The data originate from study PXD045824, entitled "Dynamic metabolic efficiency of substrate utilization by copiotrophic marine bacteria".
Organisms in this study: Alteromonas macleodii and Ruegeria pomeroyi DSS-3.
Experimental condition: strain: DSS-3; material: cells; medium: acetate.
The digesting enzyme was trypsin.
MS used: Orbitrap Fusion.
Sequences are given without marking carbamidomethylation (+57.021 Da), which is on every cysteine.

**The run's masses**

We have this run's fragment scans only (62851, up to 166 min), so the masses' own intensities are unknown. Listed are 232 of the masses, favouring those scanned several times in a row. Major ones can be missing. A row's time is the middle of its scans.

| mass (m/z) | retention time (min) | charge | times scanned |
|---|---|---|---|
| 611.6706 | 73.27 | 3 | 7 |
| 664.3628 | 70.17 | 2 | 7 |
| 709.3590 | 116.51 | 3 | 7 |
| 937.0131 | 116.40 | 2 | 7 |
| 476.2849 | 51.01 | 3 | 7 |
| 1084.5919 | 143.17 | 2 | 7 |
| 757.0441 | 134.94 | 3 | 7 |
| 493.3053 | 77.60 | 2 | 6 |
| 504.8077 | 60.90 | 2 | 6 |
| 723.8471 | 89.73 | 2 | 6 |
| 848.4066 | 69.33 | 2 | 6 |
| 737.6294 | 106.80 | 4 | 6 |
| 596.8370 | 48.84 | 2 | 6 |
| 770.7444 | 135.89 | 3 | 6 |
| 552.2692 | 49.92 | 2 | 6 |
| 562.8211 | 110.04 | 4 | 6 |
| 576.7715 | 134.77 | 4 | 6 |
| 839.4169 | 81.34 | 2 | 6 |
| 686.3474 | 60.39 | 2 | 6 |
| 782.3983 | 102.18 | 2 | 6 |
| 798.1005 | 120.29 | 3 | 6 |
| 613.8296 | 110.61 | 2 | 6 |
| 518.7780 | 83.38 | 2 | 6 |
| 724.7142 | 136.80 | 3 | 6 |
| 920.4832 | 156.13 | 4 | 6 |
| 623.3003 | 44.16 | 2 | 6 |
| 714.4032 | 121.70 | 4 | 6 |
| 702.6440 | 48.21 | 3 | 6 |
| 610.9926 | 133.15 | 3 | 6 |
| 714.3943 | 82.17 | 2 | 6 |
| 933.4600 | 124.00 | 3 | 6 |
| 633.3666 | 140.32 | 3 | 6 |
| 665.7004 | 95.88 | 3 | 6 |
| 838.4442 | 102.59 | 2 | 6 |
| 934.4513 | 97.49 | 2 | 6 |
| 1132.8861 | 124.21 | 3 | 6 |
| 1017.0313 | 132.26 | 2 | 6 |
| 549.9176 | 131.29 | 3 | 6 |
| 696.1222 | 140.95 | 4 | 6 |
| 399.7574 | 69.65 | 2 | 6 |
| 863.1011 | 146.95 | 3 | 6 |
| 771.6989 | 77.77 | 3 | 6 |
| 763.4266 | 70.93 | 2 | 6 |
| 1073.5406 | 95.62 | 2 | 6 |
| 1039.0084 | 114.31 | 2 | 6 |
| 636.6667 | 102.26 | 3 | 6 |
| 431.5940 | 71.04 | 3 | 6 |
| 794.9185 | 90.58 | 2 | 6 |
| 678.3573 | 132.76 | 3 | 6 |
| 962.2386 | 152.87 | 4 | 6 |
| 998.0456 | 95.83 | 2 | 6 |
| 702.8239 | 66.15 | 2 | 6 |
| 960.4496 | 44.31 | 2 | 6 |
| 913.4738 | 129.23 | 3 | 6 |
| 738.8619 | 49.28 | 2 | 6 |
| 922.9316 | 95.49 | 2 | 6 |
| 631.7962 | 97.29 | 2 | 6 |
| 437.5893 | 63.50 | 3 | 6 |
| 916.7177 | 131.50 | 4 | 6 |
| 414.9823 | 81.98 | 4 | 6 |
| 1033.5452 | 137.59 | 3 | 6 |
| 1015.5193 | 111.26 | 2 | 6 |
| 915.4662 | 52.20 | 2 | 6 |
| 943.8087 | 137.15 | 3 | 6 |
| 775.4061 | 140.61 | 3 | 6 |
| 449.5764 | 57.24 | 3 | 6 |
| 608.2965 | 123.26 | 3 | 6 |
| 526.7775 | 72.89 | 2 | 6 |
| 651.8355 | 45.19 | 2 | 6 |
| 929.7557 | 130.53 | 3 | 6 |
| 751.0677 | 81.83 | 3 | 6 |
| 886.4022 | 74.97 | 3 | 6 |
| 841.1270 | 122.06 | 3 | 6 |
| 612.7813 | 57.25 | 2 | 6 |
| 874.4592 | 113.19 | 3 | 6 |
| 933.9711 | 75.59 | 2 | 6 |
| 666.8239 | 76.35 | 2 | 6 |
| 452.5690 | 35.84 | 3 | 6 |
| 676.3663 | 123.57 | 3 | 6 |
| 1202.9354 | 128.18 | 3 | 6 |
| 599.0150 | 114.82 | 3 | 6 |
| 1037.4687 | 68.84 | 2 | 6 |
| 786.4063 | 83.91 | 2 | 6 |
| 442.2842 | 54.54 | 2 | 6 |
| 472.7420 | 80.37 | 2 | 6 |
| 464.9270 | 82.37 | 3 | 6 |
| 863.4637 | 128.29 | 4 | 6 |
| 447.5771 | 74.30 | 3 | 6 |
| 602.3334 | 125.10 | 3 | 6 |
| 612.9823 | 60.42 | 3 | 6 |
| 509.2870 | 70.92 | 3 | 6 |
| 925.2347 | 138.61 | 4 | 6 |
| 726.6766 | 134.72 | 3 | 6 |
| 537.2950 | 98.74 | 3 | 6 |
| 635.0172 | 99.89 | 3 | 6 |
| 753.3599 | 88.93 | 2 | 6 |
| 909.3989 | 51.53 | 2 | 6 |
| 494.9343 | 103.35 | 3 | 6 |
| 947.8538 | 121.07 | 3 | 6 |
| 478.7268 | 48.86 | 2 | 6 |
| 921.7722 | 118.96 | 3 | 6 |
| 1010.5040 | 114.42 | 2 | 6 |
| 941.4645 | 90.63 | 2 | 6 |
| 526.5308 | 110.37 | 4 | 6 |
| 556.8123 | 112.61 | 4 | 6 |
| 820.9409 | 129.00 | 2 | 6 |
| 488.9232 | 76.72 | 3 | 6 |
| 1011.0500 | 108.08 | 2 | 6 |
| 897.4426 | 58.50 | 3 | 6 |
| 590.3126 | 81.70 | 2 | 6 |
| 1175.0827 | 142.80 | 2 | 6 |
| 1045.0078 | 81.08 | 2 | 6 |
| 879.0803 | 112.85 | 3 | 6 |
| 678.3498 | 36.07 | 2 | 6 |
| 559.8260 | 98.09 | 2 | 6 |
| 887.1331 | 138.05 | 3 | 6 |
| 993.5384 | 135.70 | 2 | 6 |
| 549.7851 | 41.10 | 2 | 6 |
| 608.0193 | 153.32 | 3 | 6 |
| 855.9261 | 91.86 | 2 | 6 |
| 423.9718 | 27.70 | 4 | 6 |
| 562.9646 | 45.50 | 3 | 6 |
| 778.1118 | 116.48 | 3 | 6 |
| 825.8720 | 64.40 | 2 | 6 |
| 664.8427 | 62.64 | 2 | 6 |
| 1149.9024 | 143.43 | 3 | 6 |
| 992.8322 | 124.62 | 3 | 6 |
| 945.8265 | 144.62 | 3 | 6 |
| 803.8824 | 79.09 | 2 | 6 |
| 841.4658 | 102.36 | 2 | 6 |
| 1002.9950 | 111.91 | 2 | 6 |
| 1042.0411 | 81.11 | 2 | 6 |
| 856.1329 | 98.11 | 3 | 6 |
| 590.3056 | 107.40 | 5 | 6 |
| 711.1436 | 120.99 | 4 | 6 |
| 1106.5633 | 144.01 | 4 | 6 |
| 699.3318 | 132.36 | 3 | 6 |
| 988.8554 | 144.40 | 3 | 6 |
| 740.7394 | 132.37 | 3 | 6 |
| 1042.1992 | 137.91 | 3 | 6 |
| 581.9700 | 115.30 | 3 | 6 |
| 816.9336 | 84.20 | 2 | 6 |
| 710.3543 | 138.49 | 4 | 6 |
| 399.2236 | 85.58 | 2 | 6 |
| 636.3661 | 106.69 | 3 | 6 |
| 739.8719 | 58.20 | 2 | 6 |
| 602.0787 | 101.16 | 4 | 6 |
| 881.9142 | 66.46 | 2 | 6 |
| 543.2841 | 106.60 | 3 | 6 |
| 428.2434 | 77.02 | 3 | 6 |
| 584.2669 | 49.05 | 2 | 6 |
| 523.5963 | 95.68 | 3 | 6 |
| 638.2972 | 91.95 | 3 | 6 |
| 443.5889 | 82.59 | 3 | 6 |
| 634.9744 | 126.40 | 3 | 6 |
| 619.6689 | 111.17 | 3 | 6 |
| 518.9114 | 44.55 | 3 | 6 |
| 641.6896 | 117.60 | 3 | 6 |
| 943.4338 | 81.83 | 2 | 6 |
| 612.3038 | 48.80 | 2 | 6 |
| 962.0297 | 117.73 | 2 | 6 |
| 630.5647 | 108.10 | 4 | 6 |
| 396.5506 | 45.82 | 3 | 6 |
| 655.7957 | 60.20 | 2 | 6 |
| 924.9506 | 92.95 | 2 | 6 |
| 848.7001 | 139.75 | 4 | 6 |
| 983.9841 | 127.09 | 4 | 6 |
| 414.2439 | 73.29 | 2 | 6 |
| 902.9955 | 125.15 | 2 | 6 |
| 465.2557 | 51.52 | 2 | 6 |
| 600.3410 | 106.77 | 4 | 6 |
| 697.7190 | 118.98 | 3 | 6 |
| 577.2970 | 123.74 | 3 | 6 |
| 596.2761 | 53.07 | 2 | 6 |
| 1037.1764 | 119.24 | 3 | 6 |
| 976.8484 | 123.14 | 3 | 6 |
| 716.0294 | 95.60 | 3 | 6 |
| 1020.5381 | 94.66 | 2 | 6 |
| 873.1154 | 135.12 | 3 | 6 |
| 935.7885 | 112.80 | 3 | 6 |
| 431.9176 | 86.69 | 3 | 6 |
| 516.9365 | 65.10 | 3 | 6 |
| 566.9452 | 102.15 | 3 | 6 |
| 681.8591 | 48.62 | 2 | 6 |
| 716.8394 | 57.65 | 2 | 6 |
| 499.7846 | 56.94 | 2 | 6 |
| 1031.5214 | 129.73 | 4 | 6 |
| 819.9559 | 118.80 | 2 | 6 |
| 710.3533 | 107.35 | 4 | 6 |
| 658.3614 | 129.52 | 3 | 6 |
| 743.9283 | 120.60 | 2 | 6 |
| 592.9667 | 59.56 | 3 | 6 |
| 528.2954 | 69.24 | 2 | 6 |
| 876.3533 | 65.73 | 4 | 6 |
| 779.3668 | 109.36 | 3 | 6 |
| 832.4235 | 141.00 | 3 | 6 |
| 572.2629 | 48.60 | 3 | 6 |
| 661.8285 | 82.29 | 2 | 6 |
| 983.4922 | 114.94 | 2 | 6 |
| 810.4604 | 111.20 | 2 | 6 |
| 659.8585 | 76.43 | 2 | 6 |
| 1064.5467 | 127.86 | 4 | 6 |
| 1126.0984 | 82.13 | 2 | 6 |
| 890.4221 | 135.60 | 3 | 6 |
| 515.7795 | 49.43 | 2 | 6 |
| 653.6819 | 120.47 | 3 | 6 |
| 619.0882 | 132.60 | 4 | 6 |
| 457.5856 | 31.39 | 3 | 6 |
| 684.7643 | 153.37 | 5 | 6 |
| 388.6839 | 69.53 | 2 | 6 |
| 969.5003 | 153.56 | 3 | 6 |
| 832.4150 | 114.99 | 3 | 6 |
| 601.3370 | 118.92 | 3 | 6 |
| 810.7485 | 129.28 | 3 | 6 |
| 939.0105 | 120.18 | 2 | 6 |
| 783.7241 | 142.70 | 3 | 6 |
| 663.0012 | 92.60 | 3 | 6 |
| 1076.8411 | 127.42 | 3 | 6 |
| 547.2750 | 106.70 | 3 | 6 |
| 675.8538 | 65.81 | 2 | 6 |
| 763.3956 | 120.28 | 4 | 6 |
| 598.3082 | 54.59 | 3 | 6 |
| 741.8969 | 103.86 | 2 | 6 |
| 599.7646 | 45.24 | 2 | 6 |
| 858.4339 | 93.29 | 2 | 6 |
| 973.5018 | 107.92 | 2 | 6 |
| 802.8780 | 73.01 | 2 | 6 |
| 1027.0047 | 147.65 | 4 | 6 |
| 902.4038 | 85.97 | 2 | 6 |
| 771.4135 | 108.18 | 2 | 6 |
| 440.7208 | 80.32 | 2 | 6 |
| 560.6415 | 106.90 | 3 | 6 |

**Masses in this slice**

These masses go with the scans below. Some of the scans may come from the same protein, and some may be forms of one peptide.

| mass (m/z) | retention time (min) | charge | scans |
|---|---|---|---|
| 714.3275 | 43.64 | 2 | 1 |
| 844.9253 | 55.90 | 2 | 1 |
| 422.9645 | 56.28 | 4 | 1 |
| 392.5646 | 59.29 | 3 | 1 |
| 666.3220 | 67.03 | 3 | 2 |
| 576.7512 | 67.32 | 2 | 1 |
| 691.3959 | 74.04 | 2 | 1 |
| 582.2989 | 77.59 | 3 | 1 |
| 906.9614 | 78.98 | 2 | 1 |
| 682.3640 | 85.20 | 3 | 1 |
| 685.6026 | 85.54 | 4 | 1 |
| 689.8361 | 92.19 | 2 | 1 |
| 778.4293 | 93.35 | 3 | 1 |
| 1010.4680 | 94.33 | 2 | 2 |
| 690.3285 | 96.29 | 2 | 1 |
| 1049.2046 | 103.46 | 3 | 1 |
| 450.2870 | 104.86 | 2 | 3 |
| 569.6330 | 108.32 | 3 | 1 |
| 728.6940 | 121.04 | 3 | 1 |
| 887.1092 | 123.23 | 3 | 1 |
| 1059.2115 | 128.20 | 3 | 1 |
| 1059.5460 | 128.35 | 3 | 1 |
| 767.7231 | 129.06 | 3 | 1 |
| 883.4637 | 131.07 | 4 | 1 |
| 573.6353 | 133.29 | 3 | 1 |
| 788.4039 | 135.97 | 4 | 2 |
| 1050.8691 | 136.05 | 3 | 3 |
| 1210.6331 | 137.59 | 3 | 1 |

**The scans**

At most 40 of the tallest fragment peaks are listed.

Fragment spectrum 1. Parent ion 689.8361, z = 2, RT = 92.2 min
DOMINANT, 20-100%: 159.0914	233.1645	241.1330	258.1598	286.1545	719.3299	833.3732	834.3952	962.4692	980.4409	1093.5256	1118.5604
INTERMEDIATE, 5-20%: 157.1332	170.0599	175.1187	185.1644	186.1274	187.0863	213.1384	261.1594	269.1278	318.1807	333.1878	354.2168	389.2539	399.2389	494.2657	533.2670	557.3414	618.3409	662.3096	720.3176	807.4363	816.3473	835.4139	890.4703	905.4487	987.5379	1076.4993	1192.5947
Assigned peaks:
175.1187: y1 +R
333.1878: y3 +AS
533.2670: y5 +AE
662.3096: y6 +E
719.3299: y7 +G
833.3732: y8 +N
980.4409: y9 +F
1093.5256: y10 +I
1192.5947: y11 +V
286.1545: b2 +WV
399.2389: b3 +I
816.3473: y8-NH3
1076.4993: y10-NH3
258.1598: a2
159.0914: imm W
Leading candidate: WVIFNGEAEASR - highly likely, 90%
Protein: NADH dehydrogenase subunit, putative (SPO1006, Q5LUP7)
Looks chimeric with: FLGVGASEAQIMR (2+), giving b2 261.1594, b3 318.1807, y5 618.3409, y8 905.4487, y9 962.4692, y11 1118.5604

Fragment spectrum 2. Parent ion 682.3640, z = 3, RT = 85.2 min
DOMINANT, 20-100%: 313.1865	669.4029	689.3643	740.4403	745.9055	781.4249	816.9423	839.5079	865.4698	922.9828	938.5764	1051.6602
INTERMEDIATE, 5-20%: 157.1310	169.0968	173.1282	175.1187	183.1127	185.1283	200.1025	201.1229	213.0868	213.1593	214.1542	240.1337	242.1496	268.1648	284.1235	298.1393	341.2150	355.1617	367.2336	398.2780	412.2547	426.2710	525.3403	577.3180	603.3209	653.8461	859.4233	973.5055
Assigned peaks:
175.1187: y1 +R
603.3209: y11 2+
653.8461: y12 2+ +T
689.3643: y13 2+ +A
745.9055: y14 2+ +L
781.4249: y15 2+ +A
816.9423: y16 2+ +A
865.4698: y17 2+ +P
577.3180: y17 3+
922.9828: y18 2+ +D
973.5055: y19 2+ +T
201.1229: b2 +VT
183.1127: b2-H2O
298.1393: b3-H2O
173.1282: a2
169.0968: int PA
185.1283: int AL
200.1025: int QA
213.0868: int DP
240.1337: int PAA
284.1235: int DPA
313.1865: int GAAL
355.1617: int DPAA
Leading candidate: VTDPAALATYREQAGAALAR - almost certain, 99%
Protein: DUF1330 domain-containing protein (SPO3302, Q5LNB0)

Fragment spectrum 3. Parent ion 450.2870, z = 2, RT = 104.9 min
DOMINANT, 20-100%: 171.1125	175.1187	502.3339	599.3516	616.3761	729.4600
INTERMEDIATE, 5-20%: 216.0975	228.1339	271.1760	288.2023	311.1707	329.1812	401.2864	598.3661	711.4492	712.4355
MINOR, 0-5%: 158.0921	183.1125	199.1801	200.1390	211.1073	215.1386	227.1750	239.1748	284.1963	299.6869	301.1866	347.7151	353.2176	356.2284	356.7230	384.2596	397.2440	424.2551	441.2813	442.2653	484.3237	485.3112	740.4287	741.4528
Assigned peaks:
175.1187: y1 +R
288.2023: y2 +L
401.2864: y3 +L
502.3339: y4 +T
616.3761: y5 +N
729.4600: y6 +L
171.1125: b2 +GI
284.1963: b3 +L
158.0921: y1-NH3
271.1760: y2-NH3
384.2596: y3-NH3
484.3237: y4-H2O
485.3112: y4-NH3
598.3661: y5-H2O
599.3516: y5-NH3
299.6869: y5-H2O 2+
711.4492: y6-H2O
712.4355: y6-NH3
356.2284: y6-H2O 2+
356.7230: y6-NH3 2+
441.2813: precursor-H2O 2+
199.1801: int IL-CO
200.1390: int LN-CO
215.1386: int TL
216.0975: int NT
227.1750: int IL
228.1339: int LN
311.1707: int LNT-H2O
329.1812: int LNT
442.2653: int ILNT
Leading candidate: GILNTLLR - almost certain, 99%
Protein: NADH dehydrogenase subunit, putative (SPO1006, Q5LUP7)

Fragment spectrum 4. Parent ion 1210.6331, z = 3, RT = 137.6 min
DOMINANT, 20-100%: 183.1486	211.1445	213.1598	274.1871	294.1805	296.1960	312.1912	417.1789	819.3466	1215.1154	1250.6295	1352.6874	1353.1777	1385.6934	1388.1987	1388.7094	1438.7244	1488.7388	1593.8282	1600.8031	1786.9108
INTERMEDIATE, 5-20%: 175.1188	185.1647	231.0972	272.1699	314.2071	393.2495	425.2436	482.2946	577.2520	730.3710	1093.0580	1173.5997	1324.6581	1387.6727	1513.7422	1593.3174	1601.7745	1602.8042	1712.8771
Assigned peaks:
175.1188: y1 +R
577.2520: y5
819.3466: y7 +NQ
1173.5997: y10 +KII
1385.6934: y12 +PD
1513.7422: y14 +GA
1600.8031: y15 +S
1786.9108: y17 +SV
1093.0580: y21 2+
1215.1154: y23 2+ +PF
1250.6295: y24 2+ +A
1352.6874: y26 2+ +GF
1388.1987: y27 2+ +A
1593.3174: y31 2+
213.1598: b2 +IV
314.2071: b3 +T
1438.7244: y13-H2O
296.1960: b3-H2O
425.2436: b4-H2O
185.1647: a2
183.1486: int PI-CO
211.1445: int PI
231.0972: int TE
294.1805: int PIT-H2O
312.1912: int PIT
417.1789: int PFGD
482.2946: int PITVA
1353.1777: y26 2+ isotope
1388.7094: y27 2+ isotope
1593.8282: y31 2+ isotope
Leading candidate: IVTEPITVAGFAPFGDLLSVSGAPDKIINQGQCGR via the M+2 peak - highly likely, 90%
Protein: Ureidoglycolate hydrolase (allA, Q5LV29)

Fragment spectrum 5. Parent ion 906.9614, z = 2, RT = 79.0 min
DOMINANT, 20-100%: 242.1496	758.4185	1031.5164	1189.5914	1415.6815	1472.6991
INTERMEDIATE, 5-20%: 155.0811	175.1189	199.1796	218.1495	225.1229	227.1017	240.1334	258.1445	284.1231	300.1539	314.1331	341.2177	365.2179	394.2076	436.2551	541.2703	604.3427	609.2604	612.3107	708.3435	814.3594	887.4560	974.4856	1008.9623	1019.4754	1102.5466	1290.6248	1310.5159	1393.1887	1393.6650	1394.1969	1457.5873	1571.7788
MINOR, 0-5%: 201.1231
Assigned peaks:
218.1495: y2 +AK
365.2179: y3 +F
436.2551: y4 +A
604.3427: y6 +PA
758.4185: y8 +PG
887.4560: y9 +E
974.4856: y10 +S
1031.5164: y11 +G
1102.5466: y12 +A
1189.5914: y13 +S
1415.6815: y15 +PE
708.3435: y15 2+
1472.6991: y16 +G
1571.7788: y17 +V
242.1496: b2 +IQ
341.2177: b3 +V
201.1231: y2-NH3
225.1229: b2-NH3
155.0811: int GP
227.1017: int PE
240.1334: int PAA
284.1231: int GPE
314.1331: int PES
394.2076: int PGPAA
Leading candidate: IQVGPESAGSEPGPAAFAK - almost certain, 99%
Protein: Hydantoin utilization protein, putative (SPO1695, Q5LSS1)

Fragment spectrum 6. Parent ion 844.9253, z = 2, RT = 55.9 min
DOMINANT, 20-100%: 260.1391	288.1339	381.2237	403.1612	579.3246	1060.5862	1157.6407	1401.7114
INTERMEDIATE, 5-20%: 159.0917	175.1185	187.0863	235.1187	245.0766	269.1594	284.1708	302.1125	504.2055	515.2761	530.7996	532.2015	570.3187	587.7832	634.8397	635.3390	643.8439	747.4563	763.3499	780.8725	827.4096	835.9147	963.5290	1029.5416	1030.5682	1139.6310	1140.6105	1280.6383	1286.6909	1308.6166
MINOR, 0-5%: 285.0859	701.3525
Assigned peaks:
284.1708: y2 +HK
381.2237: y3 +P
747.4563: y6 +RPL
963.5290: y8 +SE
1060.5862: y9 +P
530.7996: y9 2+
1157.6407: y10 +P
579.3246: y10 2+
1286.6909: y11 +E
643.8439: y11 2+
1401.7114: y12 +D
701.3525: y12 2+
288.1339: b2 +TW
403.1612: b3 +D
532.2015: b4 +E
1308.6166: b11
1139.6310: y10-H2O
1140.6105: y10-NH3
570.3187: y10-H2O 2+
634.8397: y11-H2O 2+
635.3390: y11-NH3 2+
763.3499: b13-NH3 2+
260.1391: a2
504.2055: a4
835.9147: precursor-H2O 2+
235.1187: int PH
245.0766: int DE
302.1125: int WD
159.0917: imm W
Leading candidate: TWDEPPSERPLPHK - almost certain, 99%
Protein: NADH dehydrogenase subunit, putative (SPO1006, Q5LUP7)

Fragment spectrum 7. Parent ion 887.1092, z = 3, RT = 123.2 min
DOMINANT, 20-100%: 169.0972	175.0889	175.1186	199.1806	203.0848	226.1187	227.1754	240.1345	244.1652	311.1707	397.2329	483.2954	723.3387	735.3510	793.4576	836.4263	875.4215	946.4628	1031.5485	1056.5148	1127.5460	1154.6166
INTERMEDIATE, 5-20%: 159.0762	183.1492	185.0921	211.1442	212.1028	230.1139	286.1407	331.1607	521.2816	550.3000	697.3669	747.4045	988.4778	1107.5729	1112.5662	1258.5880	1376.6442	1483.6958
Assigned peaks:
175.1186: y1 +R
521.2816: y4 +FQA
723.3387: y6 +SD
836.4263: y7 +L
1056.5148: y9 +GY
1127.5460: y10 +A
1258.5880: y11 +M
1483.6958: y13 +PQ
1031.5485: b10-NH3
Leading candidate: LSTTIANAYIQPQMAGYLSDFQAR - highly likely, 90%
Protein: Hydantoin utilization protein, putative (SPO1695, Q5LSS1)

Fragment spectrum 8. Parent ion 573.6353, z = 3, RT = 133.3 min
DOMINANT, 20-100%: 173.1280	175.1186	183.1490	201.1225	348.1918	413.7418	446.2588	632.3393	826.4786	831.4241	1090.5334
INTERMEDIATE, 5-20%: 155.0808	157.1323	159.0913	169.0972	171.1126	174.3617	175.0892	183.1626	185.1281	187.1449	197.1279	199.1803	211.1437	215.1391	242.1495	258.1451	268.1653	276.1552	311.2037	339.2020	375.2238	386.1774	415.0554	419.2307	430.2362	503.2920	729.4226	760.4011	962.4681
Assigned peaks:
276.1552: y2 +EK
375.2238: y3 +V
446.2588: y4 +A
632.3393: y5 +W
760.4011: y6 +Q
831.4241: y7 +A
962.4681: y8 +M
1090.5334: y10 +GA
201.1225: b2 +SL
348.1918: b3 +F
419.2307: b4 +A
258.1451: y2-H2O
173.1280: a2
169.0972: int AP
171.1126: int IG
183.1490: int PI-CO
211.1437: int PI
242.1495: int IGA
268.1653: int PIG
339.2020: int APIG
159.0913: imm W
Leading candidate: SLFAPIGAMAQWAVEK - almost certain, 99%
Protein: Transcriptional regulator, putative (SPOA0105, Q5LLC3)

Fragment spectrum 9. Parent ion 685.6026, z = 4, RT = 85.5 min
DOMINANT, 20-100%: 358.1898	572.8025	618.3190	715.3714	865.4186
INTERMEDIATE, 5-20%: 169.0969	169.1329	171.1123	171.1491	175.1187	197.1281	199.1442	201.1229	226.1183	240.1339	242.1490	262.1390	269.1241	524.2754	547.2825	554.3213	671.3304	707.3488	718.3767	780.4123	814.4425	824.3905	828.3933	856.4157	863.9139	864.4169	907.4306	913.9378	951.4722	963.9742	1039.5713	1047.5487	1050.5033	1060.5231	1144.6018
Assigned peaks:
175.1187: y1 +R
547.2825: y5
618.3190: y6 +A
715.3714: y7 +P
358.1898: y7 2+
814.4425: y8 +V
201.1229: b2 +LS
865.4186: b17 2+
913.9378: b18 2+ +P
856.4157: b17-H2O 2+
240.1339: int PAA
242.1490: int GAL
Leading candidate: LSDGGTCPVVHLHGALDPVVPAAETAR - highly likely, 90%
Protein: Transcriptional regulator, LuxR family/hydrolase, alpha/beta fold family (SPO1388, Q5LTM5)

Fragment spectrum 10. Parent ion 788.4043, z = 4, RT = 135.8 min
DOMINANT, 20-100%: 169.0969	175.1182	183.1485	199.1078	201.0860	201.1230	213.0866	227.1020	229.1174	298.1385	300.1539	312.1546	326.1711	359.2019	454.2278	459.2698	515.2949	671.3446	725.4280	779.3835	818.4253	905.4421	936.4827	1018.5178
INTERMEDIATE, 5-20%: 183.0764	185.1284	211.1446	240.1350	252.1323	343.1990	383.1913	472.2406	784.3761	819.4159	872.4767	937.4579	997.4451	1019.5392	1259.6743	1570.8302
Assigned peaks:
175.1182: y1 +R
459.2698: y5
671.3446: y7 +PD
818.4253: y8 +F
905.4421: y9 +S
1018.5178: y10 +L
1259.6743: y13 +AAV
1570.8302: y16 +PDV
229.1174: b2 +VE
300.1539: b3 +A
472.2406: b5 +AT
454.2278: b5-H2O
201.1230: a2
169.0969: int PA
183.0764: int EA-H2O
183.1485: int IP-CO
185.1284: int AL
199.1078: int TP
201.0860: int EA
211.1446: int IP
213.0866: int PD
240.1350: int PAA
312.1546: int PDV
326.1711: int PDI
343.1990: int ASAL
383.1913: int PDVA
Leading candidate: VEAATPAASALDGTPDIPDVAAVLSFPDAAAAR - highly likely, 90%
Protein: DUF1330 domain-containing protein (SPO3302, Q5LNB0)

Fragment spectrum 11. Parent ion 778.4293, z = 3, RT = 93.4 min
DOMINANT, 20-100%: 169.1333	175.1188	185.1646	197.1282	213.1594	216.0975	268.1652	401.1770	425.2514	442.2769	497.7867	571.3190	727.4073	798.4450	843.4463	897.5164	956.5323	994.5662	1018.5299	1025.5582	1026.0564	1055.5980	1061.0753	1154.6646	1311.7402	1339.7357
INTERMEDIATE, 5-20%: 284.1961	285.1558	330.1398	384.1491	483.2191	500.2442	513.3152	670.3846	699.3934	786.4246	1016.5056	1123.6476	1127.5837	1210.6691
Assigned peaks:
175.1188: y1 +R
442.2769: y4 +PGL
571.3190: y5 +E
670.3846: y6 +V
727.4073: y7 +G
798.4450: y8 +A
897.5164: y9 +V
994.5662: y10 +P
497.7867: y10 2+
1025.5582: y20 2+
1061.0753: y21 2+ +A
213.1594: b2 +VL
284.1961: b3 +A
1339.7357: b13
425.2514: y4-NH3
185.1646: a2
1311.7402: a13
169.1333: int PV-CO
197.1282: int PV
268.1652: int APV
1026.0564: y20 2+ isotope
Leading candidate: VLAPVRPGYGLSEPVAGVEPGLR - highly likely, 90%
Protein: Transcriptional regulator, LuxR family/hydrolase, alpha/beta fold family (SPO1388, Q5LTM5)

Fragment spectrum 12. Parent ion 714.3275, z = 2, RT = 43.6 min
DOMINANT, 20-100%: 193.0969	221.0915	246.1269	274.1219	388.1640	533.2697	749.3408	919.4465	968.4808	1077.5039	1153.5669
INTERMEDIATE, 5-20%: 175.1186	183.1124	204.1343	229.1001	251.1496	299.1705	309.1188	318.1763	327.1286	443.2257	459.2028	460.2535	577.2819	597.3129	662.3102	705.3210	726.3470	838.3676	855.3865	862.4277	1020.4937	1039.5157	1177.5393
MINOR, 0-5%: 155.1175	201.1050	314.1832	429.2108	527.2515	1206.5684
Assigned peaks: none
Leading candidate: unassigned

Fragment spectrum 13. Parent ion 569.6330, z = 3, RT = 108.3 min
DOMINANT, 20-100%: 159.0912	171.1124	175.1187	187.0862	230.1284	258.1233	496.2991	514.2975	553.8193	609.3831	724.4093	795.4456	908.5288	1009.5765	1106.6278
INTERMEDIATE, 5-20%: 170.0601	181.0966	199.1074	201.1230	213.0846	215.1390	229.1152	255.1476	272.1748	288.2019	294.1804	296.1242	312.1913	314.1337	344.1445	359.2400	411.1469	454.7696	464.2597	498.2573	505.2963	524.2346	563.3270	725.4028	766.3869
Assigned peaks:
175.1187: y1 +R
288.2019: y2 +L
359.2400: y3 +A
496.2991: y4 +H
609.3831: y5 +L
724.4093: y6 +D
795.4456: y7 +A
908.5288: y8 +L
454.7696: y8 2+
1009.5765: y9 +T
505.2963: y9 2+
1106.6278: y10 +P
553.8193: y10 2+
258.1233: b2 +AW
230.1284: a2
171.1124: int PT-CO
181.0966: int PT-H2O
199.1074: int PT
213.0846: int DP
215.1390: int TL
294.1804: int PTL-H2O
296.1242: int DPT-H2O
312.1913: int PTL
314.1337: int DPT
344.1445: int IDD
498.2573: int PTLAD
159.0912: imm W
Leading candidate: AWIDDPTLADLHALR - almost certain, 99%
Protein: DUF1330 domain-containing protein (SPO3302, Q5LNB0)

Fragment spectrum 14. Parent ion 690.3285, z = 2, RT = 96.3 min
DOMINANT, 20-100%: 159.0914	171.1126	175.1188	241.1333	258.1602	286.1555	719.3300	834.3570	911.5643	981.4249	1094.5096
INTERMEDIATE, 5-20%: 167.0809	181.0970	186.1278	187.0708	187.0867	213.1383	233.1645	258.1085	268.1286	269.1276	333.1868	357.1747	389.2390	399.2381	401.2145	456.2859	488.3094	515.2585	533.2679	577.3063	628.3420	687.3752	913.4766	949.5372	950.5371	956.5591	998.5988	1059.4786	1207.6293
Against scan 1, this peptide measures about 0.98 Da heavier. The peaks in common include scan 1's b2, b3, y1, y3, y5 and y7. Moved by the same mass: scan 1's y8 to 834.3570, y9 to 981.4249, y10 to 1094.5096.
Assigned peaks:
175.1188: y1 +R
333.1868: y3 +AS
533.2679: y5 +AE
719.3300: y7 +GE
834.3570: y8 +N(deam)
981.4249: y9 +F
1094.5096: y10 +I
286.1555: b2 +WV
399.2381: b3 +I
515.2585: y5-H2O
258.1602: a2
187.0708: int GE
258.1085: int GEA
159.0914: imm W
Leading candidate: WVIFN(deam)GEAEASR - almost certain, 99%
Protein: NADH dehydrogenase subunit, putative (SPO1006, Q5LUP7)

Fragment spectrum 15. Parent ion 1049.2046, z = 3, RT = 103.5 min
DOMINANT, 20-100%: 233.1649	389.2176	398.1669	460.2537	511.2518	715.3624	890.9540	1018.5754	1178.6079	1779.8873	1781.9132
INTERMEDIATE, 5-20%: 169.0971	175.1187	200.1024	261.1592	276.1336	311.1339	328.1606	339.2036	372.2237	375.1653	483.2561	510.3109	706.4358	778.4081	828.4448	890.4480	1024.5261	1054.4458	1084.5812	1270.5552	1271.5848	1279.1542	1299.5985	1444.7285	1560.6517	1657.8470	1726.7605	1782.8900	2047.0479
Assigned peaks: none
Leading candidate: no reliable match
Seems to contain ions of: LFQAQPANDLPAVPNYNICPTNPVHVVR (3+), giving y1 175.1187, b2 261.1592, b3 389.2176, b4 460.2537, y4 510.3109, y6 706.4358, y9 1018.5754, y10 1178.6079, y15 1779.8873, y18 2047.0479

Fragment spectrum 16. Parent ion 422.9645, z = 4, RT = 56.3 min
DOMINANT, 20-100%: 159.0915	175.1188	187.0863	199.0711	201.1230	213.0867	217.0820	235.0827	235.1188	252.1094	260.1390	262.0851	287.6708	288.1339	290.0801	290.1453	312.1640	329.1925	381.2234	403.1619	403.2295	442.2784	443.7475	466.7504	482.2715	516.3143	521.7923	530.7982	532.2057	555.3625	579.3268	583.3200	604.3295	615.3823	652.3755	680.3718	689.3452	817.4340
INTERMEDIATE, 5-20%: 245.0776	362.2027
Same neutral mass as scan 6, at another charge and at about the same time. Recurring here: that scan's b2, b3, b4, y3, y9 2+ and y10 2+.
Assigned peaks:
381.2234: y3 +PHK
482.2715: y8 2+
530.7982: y9 2+ +P
579.3268: y10 2+ +P
288.1339: b2 +TW
403.1619: b3 +D
532.2057: b4 +E
287.6708: y5-NH3 2+
521.7923: y9-H2O 2+
260.1390: a2
680.3718: int PSERPL
159.0915: imm W
Leading candidate: TWDEPPSERPLPHK - highly likely, 90%
Protein: NADH dehydrogenase subunit, putative (SPO1006, Q5LUP7)

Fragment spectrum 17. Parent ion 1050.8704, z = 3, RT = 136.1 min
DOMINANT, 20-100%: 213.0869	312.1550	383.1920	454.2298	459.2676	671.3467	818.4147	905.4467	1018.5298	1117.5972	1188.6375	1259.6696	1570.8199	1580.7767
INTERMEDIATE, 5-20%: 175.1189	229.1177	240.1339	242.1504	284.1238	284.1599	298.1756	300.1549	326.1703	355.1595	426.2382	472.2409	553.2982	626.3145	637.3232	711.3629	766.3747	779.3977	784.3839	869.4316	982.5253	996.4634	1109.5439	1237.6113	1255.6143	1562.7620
The same neutral mass as scan 10, in a different charge state and at about the same time. Shared peaks include that scan's y1, y5, y7, y8, y9, y10, y13 and y16.
Assigned peaks:
175.1189: y1 +R
459.2676: y5
671.3467: y7 +PD
818.4147: y8 +F
905.4467: y9 +S
1018.5298: y10 +L
1117.5972: y11 +V
1188.6375: y12 +A
1259.6696: y13 +A
1570.8199: y16 +PDV
229.1177: b2 +VE
300.1549: b3 +A
472.2409: b5 +AT
711.3629: b8 +PAA
869.4316: b10 +SA
982.5253: b11 +L
1255.6143: b14 +DGT
1580.7767: b17 +PDI
454.2298: b5-H2O
1237.6113: b14-H2O
1562.7620: b17-H2O
213.0869: int PD
240.1339: int PAA
242.1504: int VAA
284.1238: int PDA
312.1550: int PDV
326.1703: int PDI
355.1595: int PDAA
383.1920: int PDVA
553.2982: int PDVAAV
Leading candidate: VEAATPAASALDGTPDIPDVAAVLSFPDAAAAR - almost certain, 99%
Protein: DUF1330 domain-containing protein (SPO3302, Q5LNB0)

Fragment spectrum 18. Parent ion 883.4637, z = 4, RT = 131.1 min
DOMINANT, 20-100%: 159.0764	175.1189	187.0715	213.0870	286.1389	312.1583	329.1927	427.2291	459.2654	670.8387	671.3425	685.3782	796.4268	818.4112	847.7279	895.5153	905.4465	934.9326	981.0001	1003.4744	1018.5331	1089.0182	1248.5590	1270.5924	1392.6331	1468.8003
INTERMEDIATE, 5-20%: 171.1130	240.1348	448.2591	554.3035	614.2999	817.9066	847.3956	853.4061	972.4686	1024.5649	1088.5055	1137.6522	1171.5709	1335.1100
Assigned peaks:
175.1189: y1 +R
459.2654: y5
671.3425: y7 +PD
818.4112: y8 +F
905.4465: y9 +S
1018.5331: y10 +L
817.9066: b18 2+
1171.5709: b25 2+
240.1348: int PAA
286.1389: int LDG
Leading candidate: HGGKVEAATPAASALDGTPDIPDVAAVLSFPDAAAAR via the M+1 peak - about even, 60% or something else - about even, 40%
Protein: DUF1330 domain-containing protein (SPO3302, Q5LNB0), if the peptide is right

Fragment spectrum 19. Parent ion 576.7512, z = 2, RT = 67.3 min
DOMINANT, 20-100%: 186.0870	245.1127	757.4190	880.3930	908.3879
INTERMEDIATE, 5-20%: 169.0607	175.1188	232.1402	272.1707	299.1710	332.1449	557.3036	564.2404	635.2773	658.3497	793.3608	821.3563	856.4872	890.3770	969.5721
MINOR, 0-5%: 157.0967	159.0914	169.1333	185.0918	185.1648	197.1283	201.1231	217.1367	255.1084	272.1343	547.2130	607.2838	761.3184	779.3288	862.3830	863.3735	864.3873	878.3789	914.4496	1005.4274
Assigned peaks:
245.1127: y2 +PE
332.1449: y3 +S
272.1343: b2 +RD
564.2404: b4 +YE
635.2773: b5 +A
821.3563: b6 +W
908.3879: b7 +S
255.1084: b2-NH3
547.2130: b4-NH3
890.3770: b7-H2O
607.2838: a5
793.3608: a6
880.3930: a7
157.0967: int SP-CO
185.0918: int SP
159.0914: imm W
Leading candidate: RDYEAWSPE - almost certain, 99%
Protein: NADH dehydrogenase subunit, putative (SPO1006, Q5LUP7)

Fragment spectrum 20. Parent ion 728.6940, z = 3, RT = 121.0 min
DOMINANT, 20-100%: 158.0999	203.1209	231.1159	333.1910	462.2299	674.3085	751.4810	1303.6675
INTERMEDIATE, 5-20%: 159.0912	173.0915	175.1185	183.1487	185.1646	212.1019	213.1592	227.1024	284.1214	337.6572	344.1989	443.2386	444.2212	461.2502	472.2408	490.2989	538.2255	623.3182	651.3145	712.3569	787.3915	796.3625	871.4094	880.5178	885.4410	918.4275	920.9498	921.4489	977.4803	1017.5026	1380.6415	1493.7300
Assigned peaks:
333.1910: y2 +WK
461.2502: y3 +Q
1303.6675: y10
871.4094: y14 2+
920.9498: y15 2+ +V
977.4803: y16 2+ +I
231.1159: b2 +MV
344.1989: b3 +I
443.2386: y3-H2O
444.2212: y3-NH3
712.3569: y11-NH3 2+
203.1209: a2
185.1646: int VI-CO
213.1592: int VI
159.0912: imm W
921.4489: y15 2+ isotope
Leading candidate: MVIVDADHPDIEQFIQWK - highly likely, 90%
Protein: Vitamin B12-dependent ribonucleotide reductase (nrdJ, Q5LRJ1)
Looks chimeric with: VAETAPEGSVLLVMLPDTGER (3+), giving y1 175.1185, y4 462.2299, b5 472.2408, y6 674.3085, y7 787.3915, y8 918.4275, y9 1017.5026

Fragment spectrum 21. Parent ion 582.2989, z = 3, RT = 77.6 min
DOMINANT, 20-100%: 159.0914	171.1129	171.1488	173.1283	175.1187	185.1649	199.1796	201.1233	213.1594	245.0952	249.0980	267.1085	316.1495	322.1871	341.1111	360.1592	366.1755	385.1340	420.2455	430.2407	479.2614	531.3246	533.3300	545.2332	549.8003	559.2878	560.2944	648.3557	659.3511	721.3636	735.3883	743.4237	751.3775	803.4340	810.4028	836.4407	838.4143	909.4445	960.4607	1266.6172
Assigned peaks:
420.2455: y4
533.3300: y5 +L
648.3557: y6 +D
735.3883: y7 +S
836.4407: y8 +T
1266.6172: y12
213.1594: b2 +LV
479.2614: b4 +EH
838.4143: b7 +PDF
909.4445: b8 +A
185.1649: a2
316.1495: int SDL
366.1755: int VEH
Leading candidate: LVEHPDFATSDLSSVK - almost certain, 99%
Protein: AMP-binding enzyme (SPO2539, Q5LQF1)

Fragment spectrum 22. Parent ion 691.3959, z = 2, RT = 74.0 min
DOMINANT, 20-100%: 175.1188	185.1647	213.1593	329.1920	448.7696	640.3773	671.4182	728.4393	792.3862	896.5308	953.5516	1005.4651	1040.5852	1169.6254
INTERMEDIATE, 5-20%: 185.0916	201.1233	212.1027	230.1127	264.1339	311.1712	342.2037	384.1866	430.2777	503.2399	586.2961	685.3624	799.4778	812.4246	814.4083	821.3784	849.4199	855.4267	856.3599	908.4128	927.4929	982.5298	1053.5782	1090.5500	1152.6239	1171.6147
Assigned peaks:
175.1188: y1 +R
430.2777: y4 +LAA
671.4182: y7 +GAI
728.4393: y8 +G
799.4778: y9 +A
896.5308: y10 +P
448.7696: y10 2+
953.5516: y11 +G
1040.5852: y12 +S
1169.6254: y13 +E
213.1593: b2 +LV
342.2037: b3 +E
185.1647: a2
Leading candidate: LVESGPAGGAILAAR - almost certain, 99%
Protein: Hydantoin utilization protein, putative (SPO1695, Q5LSS1)
Looks chimeric with: QTVAGLGDPTIPGR (2+), giving b2 230.1127, y3 329.1920, y6 640.3773, y8 812.4246, y10 982.5298

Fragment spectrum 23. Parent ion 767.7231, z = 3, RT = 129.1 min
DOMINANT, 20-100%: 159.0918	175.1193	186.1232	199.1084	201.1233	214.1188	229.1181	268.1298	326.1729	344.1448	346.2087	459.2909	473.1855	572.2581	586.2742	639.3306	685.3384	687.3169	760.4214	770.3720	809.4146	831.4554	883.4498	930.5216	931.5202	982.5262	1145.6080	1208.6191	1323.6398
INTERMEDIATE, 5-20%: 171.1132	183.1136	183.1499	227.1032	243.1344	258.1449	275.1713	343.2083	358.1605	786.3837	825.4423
Assigned peaks:
275.1713: y2 +QK
346.2087: y3 +A
459.2909: y4 +I
760.4214: y7 +SDV
831.4554: y8 +A
930.5216: y9 +V
1145.6080: y11 +SQ
229.1181: b2 +LD
344.1448: b3 +D
586.2742: b5 +IE
685.3384: b6 +V
883.4498: b8 +PT
258.1449: y2-NH3
201.1233: a2
171.1132: int VA
199.1084: int PT
243.1344: int IE
326.1729: int EVP
358.1605: int DIE
473.1855: int DDIE
159.0918: imm W
931.5202: y9 isotope
Leading candidate: LDDIEVPTSWSQVASDVIAQK - almost certain, 99%
Protein: Vitamin B12-dependent ribonucleotide reductase (nrdJ, Q5LRJ1)

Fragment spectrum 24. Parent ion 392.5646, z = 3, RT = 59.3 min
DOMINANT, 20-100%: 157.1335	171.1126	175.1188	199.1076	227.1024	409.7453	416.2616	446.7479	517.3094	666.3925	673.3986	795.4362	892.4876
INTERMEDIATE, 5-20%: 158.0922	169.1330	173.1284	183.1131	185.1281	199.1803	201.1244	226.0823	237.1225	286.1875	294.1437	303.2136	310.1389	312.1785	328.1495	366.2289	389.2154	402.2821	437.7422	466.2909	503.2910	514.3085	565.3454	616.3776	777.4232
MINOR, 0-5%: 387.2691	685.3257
Assigned peaks:
175.1188: y1 +R
303.2136: y2 +K
402.2821: y3 +V
565.3454: y4 +Y
666.3925: y5 +T
795.4362: y6 +E
892.4876: y7 +P
446.7479: y7 2+
503.2910: y8 2+ +I
171.1126: b2 +VA
158.0922: y1-NH3
286.1875: y2-NH3
777.4232: y6-H2O
389.2154: y6-H2O 2+
437.7422: y7-H2O 2+
157.1335: int AI-CO
185.1281: int AI
199.1076: int PE-CO
227.1024: int PE
310.1389: int PET-H2O
328.1495: int PET
Leading candidate: VAIPETYVKR - almost certain, 99%
Protein: Vitamin B12-dependent ribonucleotide reductase (nrdJ, Q5LRJ1)

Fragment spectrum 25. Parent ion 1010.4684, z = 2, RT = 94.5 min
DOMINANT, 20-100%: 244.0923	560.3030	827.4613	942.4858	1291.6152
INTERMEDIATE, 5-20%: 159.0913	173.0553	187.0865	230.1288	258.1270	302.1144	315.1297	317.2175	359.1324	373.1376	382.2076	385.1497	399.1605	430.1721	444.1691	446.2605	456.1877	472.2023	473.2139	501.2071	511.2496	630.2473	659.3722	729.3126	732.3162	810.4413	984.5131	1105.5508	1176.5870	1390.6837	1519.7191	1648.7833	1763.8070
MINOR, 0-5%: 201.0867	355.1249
Assigned peaks:
317.2175: y3 +GLK
446.2605: y4 +E
560.3030: y5 +N
659.3722: y6 +V
827.4613: y8 +PA
942.4858: y9 +D
1105.5508: y10 +Y
1176.5870: y11 +A
1291.6152: y12 +D
1390.6837: y13 +V
1519.7191: y14 +E
430.1721: b4
501.2071: b5 +A
630.2473: b6 +E
729.3126: b7 +V
810.4413: y8-NH3
230.1288: a2
473.2139: a5
173.0553: int DG
201.0867: int AE
244.0923: int NE
302.1144: int WD
359.1324: int WDG
373.1376: int DGAE
382.2076: int PAVN
511.2496: int PAVNE
159.0913: imm W
Leading candidate: AWDGAEVDAYDPAVNEGLK - almost certain, 99%
Protein: Vitamin B12-dependent ribonucleotide reductase (nrdJ, Q5LRJ1)

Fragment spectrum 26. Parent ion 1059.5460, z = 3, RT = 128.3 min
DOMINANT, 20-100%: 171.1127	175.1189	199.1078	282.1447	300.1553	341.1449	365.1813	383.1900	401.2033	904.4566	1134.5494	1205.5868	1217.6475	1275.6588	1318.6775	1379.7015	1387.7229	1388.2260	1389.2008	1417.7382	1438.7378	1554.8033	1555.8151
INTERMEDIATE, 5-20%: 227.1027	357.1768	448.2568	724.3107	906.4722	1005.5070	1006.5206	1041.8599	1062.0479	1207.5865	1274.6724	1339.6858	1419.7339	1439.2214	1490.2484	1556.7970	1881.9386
Assigned peaks:
175.1189: y1 +R
904.4566: y8
1005.5070: y9 +T
1134.5494: y10 +E
1205.5868: y11 +A
1318.6775: y12 +L
1417.7382: y13 +V
1554.8033: y14 +H
1881.9386: y18
1062.0479: y21 2+ +GAL
1217.6475: y24 2+ +PTL
1274.6724: y25 2+ +N
1387.7229: y27 2+ +PE
199.1078: b2 +TP
300.1553: b3 +T
401.2033: b4 +T
365.1813: y6-NH3 2+
282.1447: b3-H2O
383.1900: b4-H2O
724.3107: b7-NH3
1275.6588: b13-H2O
171.1127: a2
227.1027: int PE
341.1449: int PEN
1388.2260: y27 2+ isotope
1555.8151: y14 isotope
Leading candidate: TPTTPENPTLGALAGAQHVLAETGTGWSQIR via the M+2 peak - almost certain, 98%
Protein: Hydantoin utilization protein, putative (SPO1695, Q5LSS1)

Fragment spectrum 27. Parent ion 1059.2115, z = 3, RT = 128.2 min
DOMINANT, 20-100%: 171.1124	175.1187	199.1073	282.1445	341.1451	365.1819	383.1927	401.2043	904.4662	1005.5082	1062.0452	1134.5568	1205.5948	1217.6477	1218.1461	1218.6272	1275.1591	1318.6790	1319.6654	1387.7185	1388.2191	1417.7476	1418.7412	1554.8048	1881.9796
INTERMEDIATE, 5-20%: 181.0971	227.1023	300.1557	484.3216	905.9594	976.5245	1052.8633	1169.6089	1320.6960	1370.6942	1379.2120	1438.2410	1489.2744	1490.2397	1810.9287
Assigned peaks:
175.1187: y1 +R
904.4662: y8
1005.5082: y9 +T
1134.5568: y10 +E
1205.5948: y11 +A
1318.6790: y12 +L
1417.7476: y13 +V
1554.8048: y14 +H
1810.9287: y17 +GAQ
905.9594: y17 2+
1217.6477: y24 2+
1387.7185: y27 2+ +PEN
1438.2410: y28 2+ +T
199.1073: b2 +TP
300.1557: b3 +T
401.2043: b4 +T
1379.2120: y27-NH3 2+
181.0971: b2-H2O
282.1445: b3-H2O
383.1927: b4-H2O
976.5245: b20-H2O 2+
171.1124: a2
227.1023: int PE
341.1451: int PEN
1218.1461: y24 2+ isotope
1388.2191: y27 2+ isotope
1418.7412: y13 isotope
Leading candidate: TPTTPENPTLGALAGAQHVLAETGTGWSQIR via the M+1 peak - highly likely, 95%
Protein: Hydantoin utilization protein, putative (SPO1695, Q5LSS1)

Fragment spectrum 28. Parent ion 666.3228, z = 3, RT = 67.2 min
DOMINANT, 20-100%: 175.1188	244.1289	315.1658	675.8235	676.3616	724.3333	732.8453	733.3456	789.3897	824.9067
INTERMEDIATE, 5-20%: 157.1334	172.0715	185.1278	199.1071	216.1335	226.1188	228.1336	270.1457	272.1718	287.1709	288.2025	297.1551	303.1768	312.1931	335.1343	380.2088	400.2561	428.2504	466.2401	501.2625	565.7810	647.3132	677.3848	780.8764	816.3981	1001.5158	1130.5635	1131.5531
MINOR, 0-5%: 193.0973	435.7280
Assigned peaks: none
Leading candidate: none found

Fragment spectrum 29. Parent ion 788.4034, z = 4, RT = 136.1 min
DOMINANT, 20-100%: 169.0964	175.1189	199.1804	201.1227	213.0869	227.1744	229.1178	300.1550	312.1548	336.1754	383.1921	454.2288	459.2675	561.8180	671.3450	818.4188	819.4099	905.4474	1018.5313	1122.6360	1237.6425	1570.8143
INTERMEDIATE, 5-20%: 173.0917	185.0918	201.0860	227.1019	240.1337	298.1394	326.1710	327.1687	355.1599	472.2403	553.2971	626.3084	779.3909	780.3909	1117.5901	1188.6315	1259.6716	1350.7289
The same precursor as scan 10 and at about the same time. Recurring here: that scan's y1, y5, y7, y8, y9, y10, y13 and y16.
Assigned peaks:
175.1189: y1 +R
459.2675: y5
671.3450: y7 +PD
336.1754: y7 2+
818.4188: y8 +F
905.4474: y9 +S
1018.5313: y10 +L
1117.5901: y11 +V
1188.6315: y12 +A
1259.6716: y13 +A
1570.8143: y16 +PDV
229.1178: b2 +VE
300.1550: b3 +A
472.2403: b5 +AT
327.1687: y7-H2O 2+
454.2288: b5-H2O
780.3909: b9-H2O
201.1227: a2
169.0964: int PA
173.0917: int AT
185.0918: int PD-CO
201.0860: int EA
213.0869: int PD
240.1337: int PAA
312.1548: int PDV
326.1710: int PDI
355.1599: int PDAA
383.1921: int PDVA
553.2971: int PDVAAV
Leading candidate: VEAATPAASALDGTPDIPDVAAVLSFPDAAAAR - highly likely, 90%
Protein: DUF1330 domain-containing protein (SPO3302, Q5LNB0)

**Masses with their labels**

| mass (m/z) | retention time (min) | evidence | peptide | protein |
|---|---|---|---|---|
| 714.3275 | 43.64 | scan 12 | unknown | - |
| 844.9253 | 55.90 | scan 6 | TWDEPPSERPLPHK | NADH dehydrogenase subunit, putative (Q5LUP7) |
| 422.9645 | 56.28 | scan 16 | TWDEPPSERPLPHK | NADH dehydrogenase subunit, putative (Q5LUP7) |
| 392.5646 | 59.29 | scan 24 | VAIPETYVKR | nrdJ |
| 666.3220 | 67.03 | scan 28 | unknown | - |
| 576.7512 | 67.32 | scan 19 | RDYEAWSPE | NADH dehydrogenase subunit, putative (Q5LUP7) |
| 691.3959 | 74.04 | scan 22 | LVESGPAGGAILAAR | Hydantoin utilization protein, putative (Q5LSS1) |
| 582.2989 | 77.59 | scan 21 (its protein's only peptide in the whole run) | LVEHPDFATSDLSSVK | AMP-binding enzyme (Q5LQF1) (rests on one peptide) |
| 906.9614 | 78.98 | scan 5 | IQVGPESAGSEPGPAAFAK | Hydantoin utilization protein, putative (Q5LSS1) |
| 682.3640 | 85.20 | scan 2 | VTDPAALATYREQAGAALAR | DUF1330 domain-containing protein (Q5LNB0) |
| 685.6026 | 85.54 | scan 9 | LSDGGTCPVVHLHGALDPVVPAAETAR | Transcriptional regulator, LuxR family/hydrolase, alpha/beta fold family (Q5LTM5) |
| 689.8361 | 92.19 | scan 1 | WVIFNGEAEASR | NADH dehydrogenase subunit, putative (Q5LUP7) |
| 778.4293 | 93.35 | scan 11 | VLAPVRPGYGLSEPVAGVEPGLR | Transcriptional regulator, LuxR family/hydrolase, alpha/beta fold family (Q5LTM5) |
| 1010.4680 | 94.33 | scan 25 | AWDGAEVDAYDPAVNEGLK | nrdJ |
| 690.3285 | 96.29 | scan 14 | WVIFN(deam)GEAEASR | NADH dehydrogenase subunit, putative (Q5LUP7) |
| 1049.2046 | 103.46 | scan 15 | unknown | - |
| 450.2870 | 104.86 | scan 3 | GILNTLLR | NADH dehydrogenase subunit, putative (Q5LUP7) |
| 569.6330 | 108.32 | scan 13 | AWIDDPTLADLHALR | DUF1330 domain-containing protein (Q5LNB0) |
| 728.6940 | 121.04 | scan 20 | MVIVDADHPDIEQFIQWK | nrdJ |
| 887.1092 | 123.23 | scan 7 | LSTTIANAYIQPQMAGYLSDFQAR | Hydantoin utilization protein, putative (Q5LSS1) |
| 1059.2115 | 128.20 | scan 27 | TPTTPENPTLGALAGAQHVLAETGTGWSQIR via the M+1 peak | Hydantoin utilization protein, putative (Q5LSS1) |
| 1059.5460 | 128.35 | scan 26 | TPTTPENPTLGALAGAQHVLAETGTGWSQIR via the M+2 peak | Hydantoin utilization protein, putative (Q5LSS1) |
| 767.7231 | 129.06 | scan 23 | LDDIEVPTSWSQVASDVIAQK | nrdJ |
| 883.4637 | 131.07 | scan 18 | HGGKVEAATPAASALDGTPDIPDVAAVLSFPDAAAAR via the M+1 peak (uncertain) | DUF1330 domain-containing protein (Q5LNB0), if the peptide is right |
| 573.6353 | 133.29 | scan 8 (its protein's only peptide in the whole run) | SLFAPIGAMAQWAVEK | Transcriptional regulator, putative (Q5LLC3) (rests on one peptide) |
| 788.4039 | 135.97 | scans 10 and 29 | VEAATPAASALDGTPDIPDVAAVLSFPDAAAAR | DUF1330 domain-containing protein (Q5LNB0) |
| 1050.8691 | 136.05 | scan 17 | VEAATPAASALDGTPDIPDVAAVLSFPDAAAAR | DUF1330 domain-containing protein (Q5LNB0) |
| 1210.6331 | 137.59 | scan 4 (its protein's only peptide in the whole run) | IVTEPITVAGFAPFGDLLSVSGAPDKIINQGQCGR via the M+2 peak | allA (rests on one peptide) |

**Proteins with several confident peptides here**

- Scans 1, 3, 6, 14, 16 and 19: 4 peptides of NADH dehydrogenase subunit, putative (SPO1006, Q5LUP7). These scans cover residues 2-9, 51-62, 74-87 and 119-127 of its 127 residues.
- Scans 2, 10, 13, 17 and 29: 3 peptides of DUF1330 domain-containing protein (SPO3302, Q5LNB0). These scans cover residues 39-58 and 63-110 of its 122 residues. Scan 18 may belong here too.
- Scans 5, 7, 22, 26 and 27: 4 peptides of Hydantoin utilization protein, putative (SPO1695, Q5LSS1). These scans cover residues 35-65, 208-231, 263-277 and 355-373 of its 699 residues.
- Scans 9 and 11: 2 peptides of Transcriptional regulator, LuxR family/hydrolase, alpha/beta fold family (SPO1388, Q5LTM5). These scans cover residues 351-373 and 525-551 of its 590 residues.
- Scans 20, 23, 24 and 25: 4 peptides of Vitamin B12-dependent ribonucleotide reductase (nrdJ, Q5LRJ1). These scans cover residues 38-58, 272-289, 319-337 and 346-355 of its 1214 residues.